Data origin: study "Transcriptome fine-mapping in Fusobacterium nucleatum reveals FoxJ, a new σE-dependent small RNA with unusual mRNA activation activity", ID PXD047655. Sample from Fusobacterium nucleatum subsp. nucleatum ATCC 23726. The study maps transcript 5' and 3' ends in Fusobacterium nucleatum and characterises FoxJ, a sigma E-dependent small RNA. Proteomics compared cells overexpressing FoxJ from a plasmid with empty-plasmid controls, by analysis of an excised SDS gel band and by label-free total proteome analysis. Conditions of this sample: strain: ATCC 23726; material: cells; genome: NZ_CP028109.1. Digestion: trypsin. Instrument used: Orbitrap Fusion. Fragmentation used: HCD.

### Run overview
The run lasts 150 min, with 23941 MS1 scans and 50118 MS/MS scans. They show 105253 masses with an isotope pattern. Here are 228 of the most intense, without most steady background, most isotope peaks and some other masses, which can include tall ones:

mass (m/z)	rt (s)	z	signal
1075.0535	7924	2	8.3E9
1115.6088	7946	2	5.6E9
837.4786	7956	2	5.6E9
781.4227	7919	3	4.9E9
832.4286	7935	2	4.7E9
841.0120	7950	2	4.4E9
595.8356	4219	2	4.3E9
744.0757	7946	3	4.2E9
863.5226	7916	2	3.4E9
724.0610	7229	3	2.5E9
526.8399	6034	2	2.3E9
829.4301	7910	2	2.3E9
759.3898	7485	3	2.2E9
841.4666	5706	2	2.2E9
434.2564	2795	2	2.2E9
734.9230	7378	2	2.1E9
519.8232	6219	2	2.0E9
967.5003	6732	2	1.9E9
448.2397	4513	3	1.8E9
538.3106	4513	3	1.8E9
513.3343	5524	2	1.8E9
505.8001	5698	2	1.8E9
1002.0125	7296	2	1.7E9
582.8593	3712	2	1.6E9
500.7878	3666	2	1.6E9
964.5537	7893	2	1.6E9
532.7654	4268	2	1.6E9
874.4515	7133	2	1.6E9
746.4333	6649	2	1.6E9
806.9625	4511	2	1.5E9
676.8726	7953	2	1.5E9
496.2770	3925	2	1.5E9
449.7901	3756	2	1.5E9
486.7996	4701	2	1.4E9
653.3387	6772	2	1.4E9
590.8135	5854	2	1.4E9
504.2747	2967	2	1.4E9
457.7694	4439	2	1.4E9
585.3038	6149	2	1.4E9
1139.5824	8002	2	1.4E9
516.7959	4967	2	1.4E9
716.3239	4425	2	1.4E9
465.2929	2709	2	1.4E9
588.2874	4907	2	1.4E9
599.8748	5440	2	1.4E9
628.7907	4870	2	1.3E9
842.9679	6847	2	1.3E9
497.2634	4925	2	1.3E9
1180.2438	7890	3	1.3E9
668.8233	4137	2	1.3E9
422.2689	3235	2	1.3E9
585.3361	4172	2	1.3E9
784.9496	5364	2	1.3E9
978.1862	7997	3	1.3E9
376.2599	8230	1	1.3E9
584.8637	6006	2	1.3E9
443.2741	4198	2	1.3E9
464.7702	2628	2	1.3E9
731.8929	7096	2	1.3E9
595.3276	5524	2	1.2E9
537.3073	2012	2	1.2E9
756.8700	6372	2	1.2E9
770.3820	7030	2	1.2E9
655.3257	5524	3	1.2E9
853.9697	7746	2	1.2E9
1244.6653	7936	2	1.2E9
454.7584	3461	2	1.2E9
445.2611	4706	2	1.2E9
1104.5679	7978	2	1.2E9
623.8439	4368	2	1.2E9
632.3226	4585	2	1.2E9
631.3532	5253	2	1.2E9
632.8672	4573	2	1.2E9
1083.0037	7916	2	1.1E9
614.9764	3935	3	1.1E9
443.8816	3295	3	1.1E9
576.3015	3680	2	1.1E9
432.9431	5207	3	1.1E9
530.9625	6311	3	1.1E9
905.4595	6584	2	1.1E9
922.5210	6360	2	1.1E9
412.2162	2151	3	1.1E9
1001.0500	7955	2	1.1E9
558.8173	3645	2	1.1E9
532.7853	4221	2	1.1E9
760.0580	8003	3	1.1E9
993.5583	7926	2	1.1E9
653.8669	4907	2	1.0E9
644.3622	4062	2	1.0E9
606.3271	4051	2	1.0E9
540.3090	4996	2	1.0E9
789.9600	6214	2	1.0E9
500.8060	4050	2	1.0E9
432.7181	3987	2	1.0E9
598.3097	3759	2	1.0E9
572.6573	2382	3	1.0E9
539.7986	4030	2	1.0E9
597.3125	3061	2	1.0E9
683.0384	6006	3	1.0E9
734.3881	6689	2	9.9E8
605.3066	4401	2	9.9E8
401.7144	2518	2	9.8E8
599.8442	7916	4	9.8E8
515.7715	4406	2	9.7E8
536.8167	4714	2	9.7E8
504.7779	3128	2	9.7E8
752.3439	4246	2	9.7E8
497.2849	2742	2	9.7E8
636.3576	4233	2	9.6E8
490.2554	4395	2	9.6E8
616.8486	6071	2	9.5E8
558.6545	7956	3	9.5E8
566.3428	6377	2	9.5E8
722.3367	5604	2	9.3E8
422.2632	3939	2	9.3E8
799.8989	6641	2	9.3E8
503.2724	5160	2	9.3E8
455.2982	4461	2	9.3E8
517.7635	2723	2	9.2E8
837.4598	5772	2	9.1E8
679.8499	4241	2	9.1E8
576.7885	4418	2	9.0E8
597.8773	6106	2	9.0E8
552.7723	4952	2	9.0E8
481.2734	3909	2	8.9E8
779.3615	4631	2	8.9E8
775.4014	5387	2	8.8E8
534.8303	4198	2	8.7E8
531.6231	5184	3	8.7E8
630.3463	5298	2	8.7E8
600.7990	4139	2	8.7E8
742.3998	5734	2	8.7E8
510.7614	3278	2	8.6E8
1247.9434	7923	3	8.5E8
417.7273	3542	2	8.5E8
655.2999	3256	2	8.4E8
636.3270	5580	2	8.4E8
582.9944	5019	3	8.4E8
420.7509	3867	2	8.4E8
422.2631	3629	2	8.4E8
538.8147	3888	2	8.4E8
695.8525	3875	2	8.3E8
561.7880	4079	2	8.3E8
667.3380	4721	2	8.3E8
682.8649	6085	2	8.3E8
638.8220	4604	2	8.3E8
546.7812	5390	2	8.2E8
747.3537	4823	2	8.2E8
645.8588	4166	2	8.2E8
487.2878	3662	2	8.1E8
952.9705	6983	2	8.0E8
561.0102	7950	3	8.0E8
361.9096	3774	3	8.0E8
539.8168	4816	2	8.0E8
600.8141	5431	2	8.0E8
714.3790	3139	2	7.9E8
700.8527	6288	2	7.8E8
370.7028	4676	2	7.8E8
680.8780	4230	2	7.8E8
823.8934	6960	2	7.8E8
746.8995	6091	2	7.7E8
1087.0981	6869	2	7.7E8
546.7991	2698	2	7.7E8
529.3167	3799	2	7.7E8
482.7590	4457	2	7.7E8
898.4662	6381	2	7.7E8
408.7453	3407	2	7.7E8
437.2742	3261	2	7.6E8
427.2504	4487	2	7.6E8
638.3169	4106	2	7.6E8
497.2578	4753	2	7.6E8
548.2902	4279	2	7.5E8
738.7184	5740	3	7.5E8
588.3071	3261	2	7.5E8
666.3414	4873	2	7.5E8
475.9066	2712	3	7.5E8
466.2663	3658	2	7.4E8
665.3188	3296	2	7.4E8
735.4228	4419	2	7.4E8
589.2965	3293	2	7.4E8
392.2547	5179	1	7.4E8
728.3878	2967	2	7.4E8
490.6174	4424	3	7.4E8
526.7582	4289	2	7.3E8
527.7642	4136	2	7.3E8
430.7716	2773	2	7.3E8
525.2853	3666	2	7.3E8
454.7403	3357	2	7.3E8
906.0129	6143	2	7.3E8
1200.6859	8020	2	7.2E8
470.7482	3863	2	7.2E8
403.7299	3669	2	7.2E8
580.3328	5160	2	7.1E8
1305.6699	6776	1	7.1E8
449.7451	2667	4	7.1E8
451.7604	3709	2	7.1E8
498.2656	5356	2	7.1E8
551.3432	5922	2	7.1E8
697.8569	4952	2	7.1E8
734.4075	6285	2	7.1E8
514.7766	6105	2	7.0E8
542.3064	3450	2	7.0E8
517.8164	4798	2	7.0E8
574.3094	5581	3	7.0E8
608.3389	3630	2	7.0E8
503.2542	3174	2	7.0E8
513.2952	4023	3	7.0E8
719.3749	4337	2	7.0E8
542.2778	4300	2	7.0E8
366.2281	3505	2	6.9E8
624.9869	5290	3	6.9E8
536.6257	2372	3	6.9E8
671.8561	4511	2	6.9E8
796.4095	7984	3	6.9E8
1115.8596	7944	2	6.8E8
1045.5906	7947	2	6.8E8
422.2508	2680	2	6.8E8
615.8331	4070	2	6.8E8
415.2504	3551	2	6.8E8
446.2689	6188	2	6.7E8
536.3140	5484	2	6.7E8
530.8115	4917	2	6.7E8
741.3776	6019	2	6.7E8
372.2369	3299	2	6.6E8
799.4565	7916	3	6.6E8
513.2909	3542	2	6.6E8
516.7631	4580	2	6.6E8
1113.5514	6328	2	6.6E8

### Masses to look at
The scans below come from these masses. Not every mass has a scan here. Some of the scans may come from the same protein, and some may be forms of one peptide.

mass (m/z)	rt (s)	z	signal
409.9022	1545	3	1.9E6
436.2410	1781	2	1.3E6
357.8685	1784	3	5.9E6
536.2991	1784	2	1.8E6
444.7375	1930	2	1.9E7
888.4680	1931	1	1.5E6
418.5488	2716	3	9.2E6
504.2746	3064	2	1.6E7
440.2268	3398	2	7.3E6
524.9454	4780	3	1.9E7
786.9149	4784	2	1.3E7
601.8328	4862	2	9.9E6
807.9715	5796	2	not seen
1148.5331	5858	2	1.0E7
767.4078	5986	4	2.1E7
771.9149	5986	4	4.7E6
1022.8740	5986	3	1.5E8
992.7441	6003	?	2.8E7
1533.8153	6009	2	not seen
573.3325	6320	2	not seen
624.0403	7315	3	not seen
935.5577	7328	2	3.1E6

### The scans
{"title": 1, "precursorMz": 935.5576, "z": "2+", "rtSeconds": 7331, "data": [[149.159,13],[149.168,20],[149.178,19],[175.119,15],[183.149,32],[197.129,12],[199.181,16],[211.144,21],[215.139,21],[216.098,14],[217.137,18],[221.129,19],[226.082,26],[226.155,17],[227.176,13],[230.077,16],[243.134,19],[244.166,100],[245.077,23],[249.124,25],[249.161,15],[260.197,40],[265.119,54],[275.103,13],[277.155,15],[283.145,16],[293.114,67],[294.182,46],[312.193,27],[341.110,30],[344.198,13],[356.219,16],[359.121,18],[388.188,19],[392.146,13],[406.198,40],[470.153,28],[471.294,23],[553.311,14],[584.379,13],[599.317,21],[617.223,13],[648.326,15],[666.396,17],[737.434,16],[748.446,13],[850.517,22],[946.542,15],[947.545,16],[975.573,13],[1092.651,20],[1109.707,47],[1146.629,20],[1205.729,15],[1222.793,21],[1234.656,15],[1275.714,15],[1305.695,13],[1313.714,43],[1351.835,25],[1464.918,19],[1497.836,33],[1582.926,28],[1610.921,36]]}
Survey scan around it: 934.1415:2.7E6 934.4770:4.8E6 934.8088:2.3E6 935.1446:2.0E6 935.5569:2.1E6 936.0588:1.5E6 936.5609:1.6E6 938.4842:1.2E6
Interpreted peaks: [(260.20, "y2"), (1109.71, "y10"), (1222.79, "y11"), (1351.84, "y12"), (1464.92, "y13"), (293.11, "b2"), (406.20, "b3"), (648.33, "b5"), (1313.71, "b11"), (1497.84, "b13"), (1610.92, "b14"), (275.10, "b2-H2O"), (388.19, "b3-H2O"), (265.12, "a2"), (1582.93, "a14"), (356.22, "int. LLE"), (553.31, "int. PLRAD"), (666.40, "int. PLRADI")]
Candidate: EYLLELPLRADIALIK [99%]

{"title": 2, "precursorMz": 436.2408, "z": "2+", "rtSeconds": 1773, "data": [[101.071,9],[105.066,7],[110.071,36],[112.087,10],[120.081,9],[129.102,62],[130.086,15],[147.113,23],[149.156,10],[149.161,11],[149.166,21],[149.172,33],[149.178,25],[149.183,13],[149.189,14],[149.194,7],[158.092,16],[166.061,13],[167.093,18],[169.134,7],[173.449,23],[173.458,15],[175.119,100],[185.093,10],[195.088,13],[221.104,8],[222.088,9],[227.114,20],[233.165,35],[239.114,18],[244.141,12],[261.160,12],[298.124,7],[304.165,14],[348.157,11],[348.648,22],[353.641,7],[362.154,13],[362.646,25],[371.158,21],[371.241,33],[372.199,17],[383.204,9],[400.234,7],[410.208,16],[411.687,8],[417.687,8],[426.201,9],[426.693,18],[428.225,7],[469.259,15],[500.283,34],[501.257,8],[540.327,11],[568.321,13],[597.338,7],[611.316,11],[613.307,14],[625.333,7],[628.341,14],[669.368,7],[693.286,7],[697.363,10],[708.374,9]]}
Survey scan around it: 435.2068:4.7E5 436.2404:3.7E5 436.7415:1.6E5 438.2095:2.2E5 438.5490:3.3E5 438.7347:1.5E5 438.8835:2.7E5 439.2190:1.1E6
Interpreted peaks: [(175.12, "y1"), (304.17, "y2"), (500.28, "y4"), (628.34, "y5"), (244.14, "b2"), (372.20, "b3"), (568.32, "b5"), (697.36, "b6"), (158.09, "y1-NH3"), (611.32, "y5-NH3"), (227.11, "b2-NH3"), (540.33, "a5"), (669.37, "a6"), (101.07, "imm Q"), (112.09, "imm R-NH3")]
Candidate: SRQPVER [95%]

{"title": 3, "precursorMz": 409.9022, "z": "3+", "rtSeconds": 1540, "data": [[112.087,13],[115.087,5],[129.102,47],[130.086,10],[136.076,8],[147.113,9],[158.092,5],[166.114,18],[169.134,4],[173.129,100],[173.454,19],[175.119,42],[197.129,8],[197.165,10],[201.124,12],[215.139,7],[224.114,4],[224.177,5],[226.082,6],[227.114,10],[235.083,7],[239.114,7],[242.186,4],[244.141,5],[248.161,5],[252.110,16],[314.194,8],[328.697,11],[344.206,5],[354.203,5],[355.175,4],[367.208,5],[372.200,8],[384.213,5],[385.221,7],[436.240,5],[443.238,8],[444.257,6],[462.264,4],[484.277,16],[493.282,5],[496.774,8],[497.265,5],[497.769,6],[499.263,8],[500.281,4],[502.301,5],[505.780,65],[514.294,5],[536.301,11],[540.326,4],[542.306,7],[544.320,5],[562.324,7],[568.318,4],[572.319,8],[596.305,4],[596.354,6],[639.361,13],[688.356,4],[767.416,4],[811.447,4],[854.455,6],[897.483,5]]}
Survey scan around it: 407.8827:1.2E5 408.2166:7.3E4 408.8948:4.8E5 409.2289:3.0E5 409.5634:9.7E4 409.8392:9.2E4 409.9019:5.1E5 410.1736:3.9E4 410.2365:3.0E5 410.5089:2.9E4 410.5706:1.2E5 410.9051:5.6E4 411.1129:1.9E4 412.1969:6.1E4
Interpreted peaks: [(175.12, "y1"), (166.11, "y2^2+"), (328.70, "y5^2+"), (514.29, "y8^2+"), (201.12, "b2"), (444.26, "b4"), (572.32, "b5"), (897.48, "b8"), (158.09, "y1-NH3"), (314.19, "y2-NH3"), (443.24, "y3-NH3"), (542.31, "y4-NH3"), (639.36, "y5-NH3"), (767.42, "y6-NH3"), (384.21, "y6-NH3^2+"), (462.26, "y7-NH3^2+"), (505.78, "y8-NH3^2+"), (562.32, "y9-NH3^2+"), (173.13, "a2"), (544.32, "a5"), (169.13, "int. PV-CO"), (197.13, "int. PV"), (244.14, "int. SR"), (367.21, "int. VER-H2O"), (372.20, "int. SRQ"), (385.22, "int. VER"), (112.09, "imm R-NH3")]
Candidate: SLSRQPVERR [99%]

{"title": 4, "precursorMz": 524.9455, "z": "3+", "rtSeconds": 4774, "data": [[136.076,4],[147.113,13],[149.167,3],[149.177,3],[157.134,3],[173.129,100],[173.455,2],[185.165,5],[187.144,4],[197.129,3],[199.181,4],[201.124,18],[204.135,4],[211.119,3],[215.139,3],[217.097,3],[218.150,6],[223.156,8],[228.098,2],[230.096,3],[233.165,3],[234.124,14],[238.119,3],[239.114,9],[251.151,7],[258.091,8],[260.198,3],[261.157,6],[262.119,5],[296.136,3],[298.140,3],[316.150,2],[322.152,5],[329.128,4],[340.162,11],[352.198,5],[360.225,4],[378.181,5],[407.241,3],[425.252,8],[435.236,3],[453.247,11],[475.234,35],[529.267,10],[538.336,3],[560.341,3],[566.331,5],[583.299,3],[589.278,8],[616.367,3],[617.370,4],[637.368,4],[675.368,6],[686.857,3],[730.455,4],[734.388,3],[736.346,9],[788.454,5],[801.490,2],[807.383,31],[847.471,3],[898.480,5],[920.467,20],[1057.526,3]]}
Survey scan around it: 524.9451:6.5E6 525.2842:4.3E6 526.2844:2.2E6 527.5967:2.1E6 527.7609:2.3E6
Interpreted peaks: [(147.11, "y1"), (218.15, "y2"), (378.18, "y3"), (475.23, "y4"), (238.12, "y4^2+"), (589.28, "y5"), (736.35, "y6"), (807.38, "y7"), (920.47, "y8"), (1057.53, "y9"), (529.27, "y9^2+"), (686.86, "y12^2+"), (201.12, "b2"), (734.39, "y13-H2O^2+"), (173.13, "a2"), (187.14, "int. IT-CO"), (197.13, "int. IT-H2O"), (211.12, "int. TH-CO"), (215.14, "int. IT"), (223.16, "int. HI-CO"), (230.10, "int. PC[Carbamidomethyl]-CO"), (234.12, "int. FN-CO"), (239.11, "int. TH"), (251.15, "int. HI"), (258.09, "int. PC[Carbamidomethyl]"), (262.12, "int. FN"), (322.15, "int. TTH-H2O"), (329.13, "int. PC[Carbamidomethyl]A"), (340.16, "int. TTH"), (352.20, "int. THI"), (453.25, "int. ITTH")]
Candidate: SLITTHIAFNPC[Carbamidomethyl]AK [99%]

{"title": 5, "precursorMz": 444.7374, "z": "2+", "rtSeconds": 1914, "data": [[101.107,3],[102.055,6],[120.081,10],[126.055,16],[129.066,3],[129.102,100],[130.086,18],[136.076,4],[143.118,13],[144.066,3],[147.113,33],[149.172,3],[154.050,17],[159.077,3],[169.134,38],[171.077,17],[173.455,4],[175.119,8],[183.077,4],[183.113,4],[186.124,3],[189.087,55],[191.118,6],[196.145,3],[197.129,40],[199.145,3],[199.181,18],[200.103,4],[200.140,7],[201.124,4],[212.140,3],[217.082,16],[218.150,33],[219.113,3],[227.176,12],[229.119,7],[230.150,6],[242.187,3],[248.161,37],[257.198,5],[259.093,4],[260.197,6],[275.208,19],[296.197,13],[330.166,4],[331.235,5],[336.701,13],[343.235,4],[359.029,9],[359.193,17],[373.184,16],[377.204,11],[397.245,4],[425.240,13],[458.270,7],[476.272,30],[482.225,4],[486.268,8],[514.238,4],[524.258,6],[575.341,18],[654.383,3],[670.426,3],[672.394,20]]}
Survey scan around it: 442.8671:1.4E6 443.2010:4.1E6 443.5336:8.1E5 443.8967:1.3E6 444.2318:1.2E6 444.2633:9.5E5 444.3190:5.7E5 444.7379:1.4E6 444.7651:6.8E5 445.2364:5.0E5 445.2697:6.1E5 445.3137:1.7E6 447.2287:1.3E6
Interpreted peaks: [(147.11, "y1"), (248.16, "y2"), (377.20, "y3"), (476.27, "y4"), (575.34, "y5"), (672.39, "y6"), (336.70, "y6^2+"), (217.08, "b2"), (129.10, "y1-H2O"), (130.09, "y1-NH3"), (230.15, "y2-H2O"), (359.19, "y3-H2O"), (654.38, "y6-H2O"), (189.09, "a2"), (296.20, "int. PVV"), (330.17, "int. VET"), (425.24, "int. EPVV"), (101.11, "imm K"), (102.06, "imm E")]
Candidate: SEPVVETK [99%]

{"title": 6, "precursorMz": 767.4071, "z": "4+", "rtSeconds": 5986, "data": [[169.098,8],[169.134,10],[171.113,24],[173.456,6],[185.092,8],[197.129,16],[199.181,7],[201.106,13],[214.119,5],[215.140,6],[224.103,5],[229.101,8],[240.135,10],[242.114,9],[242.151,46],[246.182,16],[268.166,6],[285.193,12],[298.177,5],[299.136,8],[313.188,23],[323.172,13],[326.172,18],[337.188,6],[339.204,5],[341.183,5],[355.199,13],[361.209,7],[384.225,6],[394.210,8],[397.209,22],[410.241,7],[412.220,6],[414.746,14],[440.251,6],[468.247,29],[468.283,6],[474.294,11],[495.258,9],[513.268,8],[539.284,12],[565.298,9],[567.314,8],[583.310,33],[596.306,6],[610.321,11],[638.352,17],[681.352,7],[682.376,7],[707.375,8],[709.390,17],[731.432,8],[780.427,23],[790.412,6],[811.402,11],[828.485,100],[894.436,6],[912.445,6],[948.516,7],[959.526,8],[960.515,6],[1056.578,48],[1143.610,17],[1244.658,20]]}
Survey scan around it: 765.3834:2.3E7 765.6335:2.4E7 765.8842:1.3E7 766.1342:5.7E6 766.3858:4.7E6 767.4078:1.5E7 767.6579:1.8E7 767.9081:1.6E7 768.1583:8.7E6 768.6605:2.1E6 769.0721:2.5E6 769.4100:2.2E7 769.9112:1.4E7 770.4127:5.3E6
Interpreted peaks: [(246.18, "y2"), (361.21, "y3"), (474.29, "y4"), (731.43, "y7"), (828.49, "y8"), (414.75, "y8^2+"), (959.53, "y9"), (1056.58, "y10"), (1143.61, "y11"), (1244.66, "y12"), (171.11, "b2"), (242.15, "b3"), (313.19, "b4"), (410.24, "b5"), (638.35, "b7"), (709.39, "b8"), (780.43, "b9"), (948.52, "b11"), (285.19, "a4"), (169.10, "int. AP"), (169.13, "int. PV-CO"), (185.09, "int. SP"), (197.13, "int. PV"), (201.11, "int. PM-CO"), (214.12, "int. AAA"), (215.14, "int. TI"), (224.10, "int. PGS-H2O"), (229.10, "int. PM"), (240.14, "int. AAP"), (242.11, "int. PGS"), (268.17, "int. APV"), (326.17, "int. PVE"), (339.20, "int. AAPV"), (341.18, "int. PAAT"), (355.20, "int. PGSI"), (397.21, "int. APVE"), (412.22, "int. PAATA"), (468.25, "int. PVEAA"), (468.28, "int. PGSIL"), (513.27, "int. PAATAT"), (565.30, "int. PVEAAP"), (583.31, "int. PGSILD")]
Candidate: VAAAPVEAAPAATATTGGTTITSPMPGSILDVK [99%]

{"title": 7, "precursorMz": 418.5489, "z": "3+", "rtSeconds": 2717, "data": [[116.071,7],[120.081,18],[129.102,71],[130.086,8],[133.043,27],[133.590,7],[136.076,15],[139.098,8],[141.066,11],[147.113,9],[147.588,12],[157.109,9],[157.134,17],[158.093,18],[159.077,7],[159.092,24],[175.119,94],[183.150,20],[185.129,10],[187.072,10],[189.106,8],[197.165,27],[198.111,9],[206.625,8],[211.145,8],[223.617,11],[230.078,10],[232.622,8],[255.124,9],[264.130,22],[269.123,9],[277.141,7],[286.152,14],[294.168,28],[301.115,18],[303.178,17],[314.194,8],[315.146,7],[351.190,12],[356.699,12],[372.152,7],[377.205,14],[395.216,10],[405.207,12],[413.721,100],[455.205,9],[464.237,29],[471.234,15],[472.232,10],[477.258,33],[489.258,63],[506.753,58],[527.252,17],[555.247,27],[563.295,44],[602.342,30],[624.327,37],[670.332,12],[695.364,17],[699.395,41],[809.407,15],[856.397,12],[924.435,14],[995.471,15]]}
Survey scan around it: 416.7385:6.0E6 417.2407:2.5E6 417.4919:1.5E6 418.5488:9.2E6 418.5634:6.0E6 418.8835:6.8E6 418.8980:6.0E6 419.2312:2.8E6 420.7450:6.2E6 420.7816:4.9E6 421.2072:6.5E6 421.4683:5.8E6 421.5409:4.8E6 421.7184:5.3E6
Interpreted peaks: [(175.12, "y1"), (303.18, "y2"), (489.26, "y3"), (602.34, "y4"), (699.40, "y5"), (294.17, "b2"), (147.59, "b2^2+"), (395.22, "b3"), (198.11, "b3^2+"), (555.25, "b4"), (157.11, "y1-H2O"), (158.09, "y1-NH3"), (286.15, "y2-NH3"), (472.23, "y3-NH3"), (277.14, "b2-NH3"), (377.21, "b3-H2O"), (189.11, "b3-H2O^2+"), (269.12, "b4-H2O^2+"), (527.25, "a4"), (133.04, "imm C(cam)"), (159.09, "imm W")]
Candidate: RHTC[Carbamidomethyl]PLWQR [99%]

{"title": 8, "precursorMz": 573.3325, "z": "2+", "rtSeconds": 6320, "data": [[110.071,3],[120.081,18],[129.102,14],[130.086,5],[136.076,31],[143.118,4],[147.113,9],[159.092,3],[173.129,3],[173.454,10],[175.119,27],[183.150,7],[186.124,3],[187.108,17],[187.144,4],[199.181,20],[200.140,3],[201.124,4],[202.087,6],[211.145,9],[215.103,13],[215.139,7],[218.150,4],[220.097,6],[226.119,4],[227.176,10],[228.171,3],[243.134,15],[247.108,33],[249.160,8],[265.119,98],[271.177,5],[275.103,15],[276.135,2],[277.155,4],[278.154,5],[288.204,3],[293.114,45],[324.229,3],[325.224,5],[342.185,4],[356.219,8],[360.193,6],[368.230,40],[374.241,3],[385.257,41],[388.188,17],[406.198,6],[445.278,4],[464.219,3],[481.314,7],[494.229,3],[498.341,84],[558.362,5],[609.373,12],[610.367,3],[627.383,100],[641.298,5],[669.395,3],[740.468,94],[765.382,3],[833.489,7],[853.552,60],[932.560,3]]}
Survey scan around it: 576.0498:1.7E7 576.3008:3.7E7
Against scan 1, this peptide measures about 724.45 Da lighter. The peaks in common include scan 1's b2 and b3. Moved by the same mass: scan 1's y10 to 385.26 (y3 here), y11 to 498.34 (y4 here), y12 to 627.38 (y5 here), y13 to 740.47 (y6 here).
Interpreted peaks: [(175.12, "y1"), (288.20, "y2"), (385.26, "y3"), (498.34, "y4"), (627.38, "y5"), (740.47, "y6"), (853.55, "y7"), (293.11, "b2"), (406.20, "b3"), (271.18, "y2-NH3"), (368.23, "y3-NH3"), (481.31, "y4-NH3"), (609.37, "y5-H2O"), (275.10, "b2-H2O"), (388.19, "b3-H2O"), (265.12, "a2"), (183.15, "int. LP-CO"), (199.18, "int. LL-CO"), (211.15, "int. LP"), (215.14, "int. LE-CO"), (227.18, "int. LL"), (243.13, "int. LE"), (249.16, "int. YL-CO"), (277.16, "int. YL"), (324.23, "int. LPL"), (356.22, "int. LLE"), (136.08, "imm Y")]
Candidate: EYLLELPLR [99%]

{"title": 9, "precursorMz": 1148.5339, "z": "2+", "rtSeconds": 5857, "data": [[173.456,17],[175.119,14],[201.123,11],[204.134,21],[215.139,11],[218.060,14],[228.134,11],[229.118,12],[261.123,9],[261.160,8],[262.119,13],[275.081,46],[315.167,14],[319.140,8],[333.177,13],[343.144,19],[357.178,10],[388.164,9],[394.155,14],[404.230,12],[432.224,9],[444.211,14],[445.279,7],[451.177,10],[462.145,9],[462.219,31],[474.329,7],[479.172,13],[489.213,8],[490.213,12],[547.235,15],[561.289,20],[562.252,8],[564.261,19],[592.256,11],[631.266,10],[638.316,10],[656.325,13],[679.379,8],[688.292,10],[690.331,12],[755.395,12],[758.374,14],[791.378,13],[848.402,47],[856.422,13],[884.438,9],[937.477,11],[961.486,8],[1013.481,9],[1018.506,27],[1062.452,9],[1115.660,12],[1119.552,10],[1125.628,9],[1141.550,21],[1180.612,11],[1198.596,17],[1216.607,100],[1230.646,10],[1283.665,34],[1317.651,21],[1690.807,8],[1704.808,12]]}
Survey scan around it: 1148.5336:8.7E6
Interpreted peaks: [(204.13, "y2"), (333.18, "y3"), (462.22, "y4"), (561.29, "y5"), (690.33, "y6"), (791.38, "y7"), (848.40, "y8"), (961.49, "y9"), (1018.51, "y10"), (1119.55, "y11"), (1216.61, "y12"), (1317.65, "y13"), (1704.81, "y17"), (218.06, "b2"), (275.08, "b3"), (479.17, "b5"), (592.26, "b6"), (315.17, "y3-H2O"), (444.21, "y4-H2O"), (1198.60, "y12-H2O"), (631.27, "b7-H2O"), (688.29, "b8-H2O"), (1062.45, "b11-H2O"), (451.18, "a5"), (564.26, "a6"), (201.12, "int. EV-CO"), (215.14, "int. LT"), (228.13, "int. GLG"), (229.12, "int. EV"), (262.12, "int. GGF"), (319.14, "int. GGFG"), (357.18, "int. TPTG"), (388.16, "int. LGGC[Carbamidomethyl]")]
Candidate: C[Carbamidomethyl]GGFGLGGC[Carbamidomethyl]LTPTGLGTEVEEGK [99%]

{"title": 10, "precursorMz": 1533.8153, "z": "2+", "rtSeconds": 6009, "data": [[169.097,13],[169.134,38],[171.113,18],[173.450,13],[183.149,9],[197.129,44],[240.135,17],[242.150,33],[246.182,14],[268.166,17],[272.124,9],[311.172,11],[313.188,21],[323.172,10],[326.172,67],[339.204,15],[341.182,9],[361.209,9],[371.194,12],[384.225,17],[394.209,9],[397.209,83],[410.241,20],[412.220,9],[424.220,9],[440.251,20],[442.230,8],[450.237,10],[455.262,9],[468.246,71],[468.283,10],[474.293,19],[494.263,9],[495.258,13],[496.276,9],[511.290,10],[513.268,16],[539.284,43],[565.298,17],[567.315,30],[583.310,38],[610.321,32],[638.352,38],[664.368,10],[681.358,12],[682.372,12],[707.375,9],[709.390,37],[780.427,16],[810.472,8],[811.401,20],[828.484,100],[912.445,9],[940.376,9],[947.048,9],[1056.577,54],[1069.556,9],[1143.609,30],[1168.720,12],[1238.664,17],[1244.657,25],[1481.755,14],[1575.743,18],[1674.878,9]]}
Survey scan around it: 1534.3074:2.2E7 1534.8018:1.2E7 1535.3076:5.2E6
The same neutral mass as scan 6, in a different charge state and at about the same time. Recurring here: scan 6's b9, y2, y3, y4, y8, y10, y11 and y12.
Interpreted peaks: [(246.18, "y2"), (361.21, "y3"), (474.29, "y4"), (828.48, "y8"), (1056.58, "y10"), (1143.61, "y11"), (1244.66, "y12"), (171.11, "b2"), (242.15, "b3"), (313.19, "b4"), (410.24, "b5"), (638.35, "b7"), (709.39, "b8"), (780.43, "b9"), (810.47, "y8-H2O"), (240.14, "int. AAP"), (268.17, "int. APV"), (272.12, "int. EAA"), (311.17, "int. AAAP"), (326.17, "int. PVE"), (339.20, "int. AAPV"), (341.18, "int. PAAT"), (371.19, "int. VEAA"), (397.21, "int. APVE"), (412.22, "int. PAATA"), (468.25, "int. PVEAA"), (468.28, "int. PGSIL"), (513.27, "int. PAATAT"), (565.30, "int. PVEAAP"), (583.31, "int. PGSILD")]
Candidate: VAAAPVEAAPAATATTGGTTITSPMPGSILDVK [90%]

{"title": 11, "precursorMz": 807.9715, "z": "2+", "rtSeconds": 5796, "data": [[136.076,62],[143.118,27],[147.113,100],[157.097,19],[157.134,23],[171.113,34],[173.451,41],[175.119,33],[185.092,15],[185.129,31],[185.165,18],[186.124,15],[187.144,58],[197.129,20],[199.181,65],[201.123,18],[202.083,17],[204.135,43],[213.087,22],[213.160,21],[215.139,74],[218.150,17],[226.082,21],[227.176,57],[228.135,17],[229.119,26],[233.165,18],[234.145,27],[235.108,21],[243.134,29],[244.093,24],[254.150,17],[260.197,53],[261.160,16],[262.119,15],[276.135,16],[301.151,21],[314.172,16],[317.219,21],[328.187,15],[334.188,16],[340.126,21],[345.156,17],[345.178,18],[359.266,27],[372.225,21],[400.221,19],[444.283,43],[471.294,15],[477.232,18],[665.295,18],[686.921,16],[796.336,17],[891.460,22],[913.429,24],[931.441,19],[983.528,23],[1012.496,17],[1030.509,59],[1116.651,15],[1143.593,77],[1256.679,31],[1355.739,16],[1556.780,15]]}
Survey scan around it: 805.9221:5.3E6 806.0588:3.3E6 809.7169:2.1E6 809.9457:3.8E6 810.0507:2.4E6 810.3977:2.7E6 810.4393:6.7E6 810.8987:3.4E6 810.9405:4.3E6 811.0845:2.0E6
Interpreted peaks: [(147.11, "y1"), (260.20, "y2"), (359.27, "y3"), (1116.65, "y10"), (186.12, "b2"), (301.15, "b3"), (400.22, "b4"), (931.44, "b9"), (1030.51, "b10"), (1143.59, "b11"), (1256.68, "b12"), (1355.74, "b13"), (913.43, "b9-H2O"), (1012.50, "b10-H2O"), (372.23, "a4"), (314.17, "int. DVV"), (328.19, "int. VVE")]
Candidate: KGDVVETDSVLIVLK [99%]

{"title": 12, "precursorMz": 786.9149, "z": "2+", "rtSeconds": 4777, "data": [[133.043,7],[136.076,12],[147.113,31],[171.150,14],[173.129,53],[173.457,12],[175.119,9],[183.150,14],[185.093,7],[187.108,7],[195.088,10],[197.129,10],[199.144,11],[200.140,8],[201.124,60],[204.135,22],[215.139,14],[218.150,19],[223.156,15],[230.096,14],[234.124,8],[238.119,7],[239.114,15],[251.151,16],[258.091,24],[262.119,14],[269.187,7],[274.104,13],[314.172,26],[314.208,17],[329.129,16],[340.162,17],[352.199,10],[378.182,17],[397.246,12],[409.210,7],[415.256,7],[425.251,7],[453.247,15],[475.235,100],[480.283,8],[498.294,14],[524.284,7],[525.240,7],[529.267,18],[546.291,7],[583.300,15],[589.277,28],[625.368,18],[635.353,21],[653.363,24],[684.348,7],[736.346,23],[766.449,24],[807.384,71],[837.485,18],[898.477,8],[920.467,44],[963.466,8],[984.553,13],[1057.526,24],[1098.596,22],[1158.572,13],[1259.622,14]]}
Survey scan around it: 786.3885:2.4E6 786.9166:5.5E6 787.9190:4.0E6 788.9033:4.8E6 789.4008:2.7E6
Same neutral mass as scan 4, in a different charge state and at about the same time. Shared peaks include that scan's y3, y4, y5, y6, y7, y8, y9 and y9^2+.
Interpreted peaks: [(147.11, "y1"), (218.15, "y2"), (378.18, "y3"), (475.24, "y4"), (589.28, "y5"), (736.35, "y6"), (807.38, "y7"), (920.47, "y8"), (1057.53, "y9"), (529.27, "y9^2+"), (1158.57, "y10"), (1259.62, "y11"), (201.12, "b2"), (314.21, "b3"), (415.26, "b4"), (653.36, "b6"), (766.45, "b7"), (837.49, "b8"), (984.55, "b9"), (1098.60, "b10"), (200.14, "y2-H2O"), (397.25, "b4-H2O"), (498.29, "b5-H2O"), (635.35, "b6-H2O"), (173.13, "a2"), (625.37, "a6"), (197.13, "int. IT-H2O"), (215.14, "int. IT"), (223.16, "int. HI-CO"), (230.10, "int. PC[Carbamidomethyl]-CO"), (234.12, "int. FN-CO"), (239.11, "int. TH"), (251.15, "int. HI"), (258.09, "int. PC[Carbamidomethyl]"), (262.12, "int. FN"), (329.13, "int. PC[Carbamidomethyl]A"), (340.16, "int. TTH"), (352.20, "int. THI"), (453.25, "int. ITTH"), (133.04, "imm C(cam)")]
Candidate: SLITTHIAFNPC[Carbamidomethyl]AK [99%]

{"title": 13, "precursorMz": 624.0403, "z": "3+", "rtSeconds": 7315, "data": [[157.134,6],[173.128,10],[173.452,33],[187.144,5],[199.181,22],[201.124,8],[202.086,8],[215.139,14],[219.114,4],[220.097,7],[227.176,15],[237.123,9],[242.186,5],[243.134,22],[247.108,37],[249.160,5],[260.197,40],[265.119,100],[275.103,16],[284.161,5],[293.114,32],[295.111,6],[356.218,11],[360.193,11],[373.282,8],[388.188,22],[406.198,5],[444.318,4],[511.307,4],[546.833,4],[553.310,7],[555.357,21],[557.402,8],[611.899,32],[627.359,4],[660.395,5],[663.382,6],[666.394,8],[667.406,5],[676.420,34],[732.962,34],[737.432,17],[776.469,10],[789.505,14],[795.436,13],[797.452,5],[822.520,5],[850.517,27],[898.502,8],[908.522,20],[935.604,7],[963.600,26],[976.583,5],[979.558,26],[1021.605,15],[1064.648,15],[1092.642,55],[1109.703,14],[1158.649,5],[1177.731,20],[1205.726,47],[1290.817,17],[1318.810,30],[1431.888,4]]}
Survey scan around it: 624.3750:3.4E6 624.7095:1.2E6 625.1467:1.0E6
Same neutral mass as scan 1, in a different charge state and at about the same time. Recurring here: that scan's b2, b3, y2 and y10.
Interpreted peaks: [(260.20, "y2"), (373.28, "y3"), (187.14, "y3^2+"), (444.32, "y4"), (557.40, "y5"), (1109.70, "y10"), (555.36, "y10^2+"), (611.90, "y11^2+"), (676.42, "y12^2+"), (732.96, "y13^2+"), (789.51, "y14^2+"), (293.11, "b2"), (406.20, "b3"), (242.19, "y2-H2O"), (275.10, "b2-H2O"), (388.19, "b3-H2O"), (797.45, "b14-NH3^2+"), (265.12, "a2"), (356.22, "int. LLE"), (553.31, "int. PLRAD"), (666.39, "int. PLRADI")]
Candidate: EYLLELPLRADIALIK [99%]

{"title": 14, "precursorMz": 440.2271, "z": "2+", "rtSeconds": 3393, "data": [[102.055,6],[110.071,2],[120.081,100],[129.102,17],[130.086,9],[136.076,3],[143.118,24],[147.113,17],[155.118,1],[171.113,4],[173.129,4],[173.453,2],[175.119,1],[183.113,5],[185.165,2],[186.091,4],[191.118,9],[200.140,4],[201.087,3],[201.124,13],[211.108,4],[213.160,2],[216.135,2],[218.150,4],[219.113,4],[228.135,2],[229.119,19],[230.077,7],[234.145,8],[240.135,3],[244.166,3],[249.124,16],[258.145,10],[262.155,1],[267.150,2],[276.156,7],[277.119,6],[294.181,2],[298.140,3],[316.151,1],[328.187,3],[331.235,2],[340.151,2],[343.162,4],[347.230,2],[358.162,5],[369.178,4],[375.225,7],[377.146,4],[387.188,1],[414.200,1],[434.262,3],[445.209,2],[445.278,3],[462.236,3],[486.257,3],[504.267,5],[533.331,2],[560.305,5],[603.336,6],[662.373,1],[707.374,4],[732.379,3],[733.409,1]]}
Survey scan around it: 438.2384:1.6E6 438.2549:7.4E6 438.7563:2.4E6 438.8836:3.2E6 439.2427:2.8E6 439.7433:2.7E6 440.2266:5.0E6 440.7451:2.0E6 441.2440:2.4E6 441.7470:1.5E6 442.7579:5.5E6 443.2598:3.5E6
Interpreted peaks: [(147.11, "y1"), (276.16, "y2"), (375.23, "y3"), (504.27, "y4"), (603.34, "y5"), (732.38, "y6"), (277.12, "b2"), (129.10, "y1-H2O"), (130.09, "y1-NH3"), (258.15, "y2-H2O"), (486.26, "y4-H2O"), (249.12, "a2"), (201.12, "int. EV-CO"), (211.11, "int. EV-H2O"), (229.12, "int. EV"), (328.19, "int. VEV"), (340.15, "int. EVE-H2O"), (358.16, "int. EVE"), (102.06, "imm E"), (120.08, "imm F")]
Candidate: FEVEVEK [99%]

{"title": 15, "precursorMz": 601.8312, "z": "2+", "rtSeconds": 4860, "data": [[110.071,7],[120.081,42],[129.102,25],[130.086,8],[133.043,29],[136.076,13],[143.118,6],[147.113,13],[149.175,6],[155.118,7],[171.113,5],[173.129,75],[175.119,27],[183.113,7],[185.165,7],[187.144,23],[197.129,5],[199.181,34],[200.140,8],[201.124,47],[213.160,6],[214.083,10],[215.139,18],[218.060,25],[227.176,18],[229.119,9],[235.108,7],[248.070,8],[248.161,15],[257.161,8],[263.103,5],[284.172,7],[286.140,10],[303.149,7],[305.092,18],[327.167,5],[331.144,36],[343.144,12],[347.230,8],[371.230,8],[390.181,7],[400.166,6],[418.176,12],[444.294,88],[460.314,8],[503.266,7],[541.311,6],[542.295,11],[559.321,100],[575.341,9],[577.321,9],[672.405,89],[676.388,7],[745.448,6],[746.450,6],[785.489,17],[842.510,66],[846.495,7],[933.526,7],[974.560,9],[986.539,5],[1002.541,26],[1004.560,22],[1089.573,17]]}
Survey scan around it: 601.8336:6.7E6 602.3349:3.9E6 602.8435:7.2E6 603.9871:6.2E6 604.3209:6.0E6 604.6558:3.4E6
Interpreted peaks: [(175.12, "y1"), (444.29, "y4"), (559.32, "y5"), (672.41, "y6"), (785.49, "y7"), (842.51, "y8"), (1002.54, "y9"), (1089.57, "y10"), (201.12, "b2"), (418.18, "b4"), (257.16, "y2-NH3"), (542.30, "y5-NH3"), (183.11, "b2-H2O"), (343.14, "b3-H2O"), (400.17, "b4-H2O"), (173.13, "a2"), (390.18, "a4"), (143.12, "int. GL-CO"), (171.11, "int. GL"), (185.17, "int. IV-CO"), (199.18, "int. LL-CO"), (213.16, "int. IV"), (218.06, "int. C[Carbamidomethyl]G"), (227.18, "int. LL"), (229.12, "int. LN[Deamidated]"), (248.07, "int. SC[Carbamidomethyl]"), (286.14, "int. LN[Deamidated]G"), (305.09, "int. SC[Carbamidomethyl]G"), (331.14, "int. C[Carbamidomethyl]GL"), (133.04, "imm C(cam)")]
Candidate: LSC[Carbamidomethyl]GLLN[Deamidated]GIVR [99%]

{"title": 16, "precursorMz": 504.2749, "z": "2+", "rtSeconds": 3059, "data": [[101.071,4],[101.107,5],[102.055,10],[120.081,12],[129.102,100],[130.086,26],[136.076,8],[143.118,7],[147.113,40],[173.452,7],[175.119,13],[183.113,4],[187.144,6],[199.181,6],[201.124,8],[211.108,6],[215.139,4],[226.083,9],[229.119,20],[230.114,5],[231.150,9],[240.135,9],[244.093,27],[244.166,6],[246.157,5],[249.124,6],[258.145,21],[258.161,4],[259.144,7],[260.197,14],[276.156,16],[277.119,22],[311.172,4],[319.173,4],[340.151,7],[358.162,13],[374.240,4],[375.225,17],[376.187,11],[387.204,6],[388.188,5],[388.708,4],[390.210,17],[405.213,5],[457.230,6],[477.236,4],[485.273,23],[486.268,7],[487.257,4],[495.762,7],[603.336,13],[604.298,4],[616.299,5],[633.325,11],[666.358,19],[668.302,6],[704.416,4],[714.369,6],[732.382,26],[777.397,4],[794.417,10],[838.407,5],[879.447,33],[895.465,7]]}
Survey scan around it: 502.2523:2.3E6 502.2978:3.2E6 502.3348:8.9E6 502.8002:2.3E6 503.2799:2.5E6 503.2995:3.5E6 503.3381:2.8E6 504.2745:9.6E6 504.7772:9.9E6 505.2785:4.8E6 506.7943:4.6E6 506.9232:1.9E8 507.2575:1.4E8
Against scan 14, this peptide measures about 128.10 Da heavier. Shared peaks include that scan's y1, y2, y3 and y5. Shifted by that mass: that scan's b2 to 405.21 (b3 here).
Interpreted peaks: [(147.11, "y1"), (276.16, "y2"), (375.23, "y3"), (603.34, "y5"), (879.45, "y7"), (405.21, "b3"), (633.33, "b5"), (129.10, "y1-H2O"), (130.09, "y1-NH3"), (258.15, "y2-H2O"), (258.16, "b2-H2O"), (259.14, "b2-NH3"), (387.20, "b3-H2O"), (388.19, "b3-NH3"), (486.27, "b4-H2O"), (487.26, "b4-NH3"), (616.30, "b5-NH3"), (101.11, "a1"), (495.76, "p-NH3^2+"), (340.15, "int. EVE-H2O"), (358.16, "int. EVE"), (376.19, "int. FEV"), (457.23, "int. EVEV"), (102.06, "imm E"), (120.08, "imm F")]
Candidate: KFEVEVEK [99%]

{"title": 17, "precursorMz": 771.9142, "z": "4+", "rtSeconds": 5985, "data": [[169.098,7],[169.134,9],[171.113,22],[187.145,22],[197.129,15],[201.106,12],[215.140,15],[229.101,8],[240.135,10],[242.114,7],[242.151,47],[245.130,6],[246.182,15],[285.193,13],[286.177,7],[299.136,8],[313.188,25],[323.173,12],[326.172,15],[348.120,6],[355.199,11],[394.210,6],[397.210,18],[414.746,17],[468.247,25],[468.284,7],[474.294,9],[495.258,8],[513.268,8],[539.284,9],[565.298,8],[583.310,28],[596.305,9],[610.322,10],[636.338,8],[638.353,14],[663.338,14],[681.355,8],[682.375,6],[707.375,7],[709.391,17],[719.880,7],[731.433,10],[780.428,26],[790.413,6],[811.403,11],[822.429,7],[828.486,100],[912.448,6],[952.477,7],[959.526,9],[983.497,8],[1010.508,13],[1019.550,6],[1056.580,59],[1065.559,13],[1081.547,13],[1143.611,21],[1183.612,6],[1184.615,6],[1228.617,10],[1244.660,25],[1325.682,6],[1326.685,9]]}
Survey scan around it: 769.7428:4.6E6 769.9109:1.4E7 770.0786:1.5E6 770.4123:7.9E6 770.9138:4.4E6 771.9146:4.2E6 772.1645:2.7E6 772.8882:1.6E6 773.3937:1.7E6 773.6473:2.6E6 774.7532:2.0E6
Interpreted peaks: [(246.18, "y2"), (474.29, "y4"), (731.43, "y7"), (828.49, "y8"), (414.75, "y8^2+"), (959.53, "y9"), (1056.58, "y10"), (1143.61, "y11"), (1244.66, "y12"), (171.11, "b2"), (242.15, "b3"), (313.19, "b4"), (638.35, "b7"), (709.39, "b8"), (780.43, "b9"), (285.19, "a4"), (169.10, "int. AP"), (169.13, "int. PV-CO"), (187.15, "int. TI-CO"), (197.13, "int. PV"), (201.11, "int. PM-CO"), (215.14, "int. TI"), (229.10, "int. PM"), (240.14, "int. AAP"), (242.11, "int. PGS"), (326.17, "int. PVE"), (355.20, "int. PGSI"), (397.21, "int. APVE"), (468.25, "int. PVEAA"), (468.28, "int. PGSIL"), (583.31, "int. PGSILD")]
Candidate: VAAAPVEAAP[Oxidation]AATATTGGTTITSPMPGSILDVK isolated at M+2 [90%]

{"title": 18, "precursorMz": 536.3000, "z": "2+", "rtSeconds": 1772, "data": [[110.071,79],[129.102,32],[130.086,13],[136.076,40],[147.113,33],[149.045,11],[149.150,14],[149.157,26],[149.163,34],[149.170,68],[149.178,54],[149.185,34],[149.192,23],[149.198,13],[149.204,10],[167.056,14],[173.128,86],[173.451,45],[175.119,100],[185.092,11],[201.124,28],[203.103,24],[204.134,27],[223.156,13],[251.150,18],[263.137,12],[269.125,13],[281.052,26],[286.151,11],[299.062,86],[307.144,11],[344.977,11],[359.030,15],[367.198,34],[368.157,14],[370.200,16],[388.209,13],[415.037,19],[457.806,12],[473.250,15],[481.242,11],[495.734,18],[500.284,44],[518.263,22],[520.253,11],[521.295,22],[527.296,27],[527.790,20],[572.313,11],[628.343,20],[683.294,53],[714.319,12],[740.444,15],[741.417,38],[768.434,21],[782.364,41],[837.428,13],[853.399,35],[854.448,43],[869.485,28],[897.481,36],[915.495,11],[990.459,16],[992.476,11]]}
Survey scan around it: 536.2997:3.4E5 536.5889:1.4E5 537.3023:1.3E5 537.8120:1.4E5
Relative to scan 3, this peptide measures about 156.10 Da lighter. The peaks in common include that scan's b2, b5, b8 and y1.
Interpreted peaks: [(175.12, "y1"), (500.28, "y4"), (628.34, "y5"), (201.12, "b2"), (572.31, "b5"), (768.43, "b7"), (897.48, "b8"), (286.15, "y2-H2O"), (854.45, "y7-NH3"), (173.13, "a2"), (740.44, "a7"), (869.49, "a8"), (527.30, "p-H2O^2+"), (527.79, "p-NH3^2+")]
Candidate: SLSRQPVER [99%]
Apparently also in the isolation window: TEHLHHAVGQC[Carbamidomethyl]YR (3+, m/z 536.59): b3 368.16, b4 481.24, y5 683.29, y6 782.36, y7 853.40, y8 990.46

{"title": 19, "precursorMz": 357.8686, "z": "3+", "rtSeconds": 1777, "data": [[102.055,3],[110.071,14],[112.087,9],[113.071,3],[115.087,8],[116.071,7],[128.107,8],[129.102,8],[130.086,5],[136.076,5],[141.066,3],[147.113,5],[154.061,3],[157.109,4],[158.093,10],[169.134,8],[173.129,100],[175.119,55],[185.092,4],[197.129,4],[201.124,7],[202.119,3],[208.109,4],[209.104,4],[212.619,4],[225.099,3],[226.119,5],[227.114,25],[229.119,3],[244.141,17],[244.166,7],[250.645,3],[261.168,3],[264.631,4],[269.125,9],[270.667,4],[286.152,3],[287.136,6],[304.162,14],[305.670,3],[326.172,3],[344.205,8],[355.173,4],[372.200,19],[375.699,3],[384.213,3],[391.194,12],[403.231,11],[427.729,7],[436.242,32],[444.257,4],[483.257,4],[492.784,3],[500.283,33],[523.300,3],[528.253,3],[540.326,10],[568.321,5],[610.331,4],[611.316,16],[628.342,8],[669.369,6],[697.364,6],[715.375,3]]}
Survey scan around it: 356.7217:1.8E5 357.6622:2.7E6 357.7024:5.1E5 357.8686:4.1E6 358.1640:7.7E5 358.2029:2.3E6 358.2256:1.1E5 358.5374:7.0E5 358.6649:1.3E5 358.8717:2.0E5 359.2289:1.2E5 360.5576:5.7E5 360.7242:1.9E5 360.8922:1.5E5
The same neutral mass as scan 18, at another charge and at about the same time. The peaks in common include that scan's b2, y1, y4 and y5.
Interpreted peaks: [(175.12, "y1"), (304.16, "y2"), (403.23, "y3"), (202.12, "y3^2+"), (500.28, "y4"), (250.65, "y4^2+"), (628.34, "y5"), (436.24, "y7^2+"), (492.78, "y8^2+"), (201.12, "b2"), (444.26, "b4"), (669.37, "b6"), (157.11, "y1-H2O"), (158.09, "y1-NH3"), (286.15, "y2-H2O"), (287.14, "y2-NH3"), (483.26, "y4-NH3"), (610.33, "y5-H2O"), (611.32, "y5-NH3"), (305.67, "y5-H2O^2+"), (384.21, "y6-NH3^2+"), (427.73, "y7-NH3^2+"), (173.13, "a2"), (169.13, "int. PV-CO"), (197.13, "int. PV"), (226.12, "int. QP"), (229.12, "int. VE"), (244.14, "int. SR"), (326.17, "int. PVE"), (372.20, "int. SRQ"), (102.06, "imm E"), (112.09, "imm R-NH3")]
Candidate: SLSRQPVER [99%]

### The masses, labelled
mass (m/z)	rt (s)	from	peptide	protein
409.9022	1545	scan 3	SLSRQPVERR	Putative glutaconyl-CoA decarboxylase subunit gamma (D5RC27)
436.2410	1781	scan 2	SRQPVER	Putative glutaconyl-CoA decarboxylase subunit gamma (D5RC27)
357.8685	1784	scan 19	SLSRQPVER	Putative glutaconyl-CoA decarboxylase subunit gamma (D5RC27)
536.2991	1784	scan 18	SLSRQPVER	Putative glutaconyl-CoA decarboxylase subunit gamma (D5RC27)
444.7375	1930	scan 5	SEPVVETK	Putative glutaconyl-CoA decarboxylase subunit gamma (D5RC27)
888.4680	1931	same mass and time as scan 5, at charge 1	SEPVVETK	Putative glutaconyl-CoA decarboxylase subunit gamma (D5RC27)
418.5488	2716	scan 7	RHTC[Carbamidomethyl]PLWQR	3-oxoacid CoA-transferase, A subunit (D5RDY7)
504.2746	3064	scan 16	KFEVEVEK	Putative glutaconyl-CoA decarboxylase subunit gamma (D5RC27)
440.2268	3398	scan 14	FEVEVEK	Putative glutaconyl-CoA decarboxylase subunit gamma (D5RC27)
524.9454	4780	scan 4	SLITTHIAFNPC[Carbamidomethyl]AK	3-oxoacid CoA-transferase, A subunit (D5RDY7)
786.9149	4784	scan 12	SLITTHIAFNPC[Carbamidomethyl]AK	3-oxoacid CoA-transferase, A subunit (D5RDY7)
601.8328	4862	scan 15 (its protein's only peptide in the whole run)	LSC[Carbamidomethyl]GLLN[Deamidated]GIVR	ilvE (rests on one peptide)
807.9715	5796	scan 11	KGDVVETDSVLIVLK	Putative glutaconyl-CoA decarboxylase subunit gamma (D5RC27)
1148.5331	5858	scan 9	C[Carbamidomethyl]GGFGLGGC[Carbamidomethyl]LTPTGLGTEVEEGK	3-oxoacid CoA-transferase, A subunit (D5RDY7)
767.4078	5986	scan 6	VAAAPVEAAPAATATTGGTTITSPMPGSILDVK	Putative glutaconyl-CoA decarboxylase subunit gamma (D5RC27)
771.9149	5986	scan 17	VAAAPVEAAP[Oxidation]AATATTGGTTITSPMPGSILDVK isolated at M+2	Putative glutaconyl-CoA decarboxylase subunit gamma (D5RC27)
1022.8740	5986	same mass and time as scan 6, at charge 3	VAAAPVEAAPAATATTGGTTITSPMPGSILDVK	Putative glutaconyl-CoA decarboxylase subunit gamma (D5RC27)
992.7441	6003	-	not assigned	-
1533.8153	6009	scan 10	VAAAPVEAAPAATATTGGTTITSPMPGSILDVK	Putative glutaconyl-CoA decarboxylase subunit gamma (D5RC27)
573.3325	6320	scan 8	EYLLELPLR	3-oxoacid CoA-transferase, A subunit (D5RDY7)
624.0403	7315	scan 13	EYLLELPLRADIALIK	3-oxoacid CoA-transferase, A subunit (D5RDY7)
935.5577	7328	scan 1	EYLLELPLRADIALIK	3-oxoacid CoA-transferase, A subunit (D5RDY7)

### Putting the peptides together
- Scans 1, 4, 7, 8, 9, 12 and 13: 5 peptides of 3-oxoacid CoA-transferase, A subunit (HMPREF0397_1422, D5RDY7). These scans cover residues 72-85, 109-131, 140-155 and 221-229 of its 239 residues.
- Scans 2, 3, 5, 6, 10, 11, 14, 16, 17, 18 and 19: 8 peptides of Putative glutaconyl-CoA decarboxylase subunit gamma (HMPREF0397_0762, D5RC27). These scans cover residues 11-18, 25-34, 40-80 and 120-134 of its 134 residues.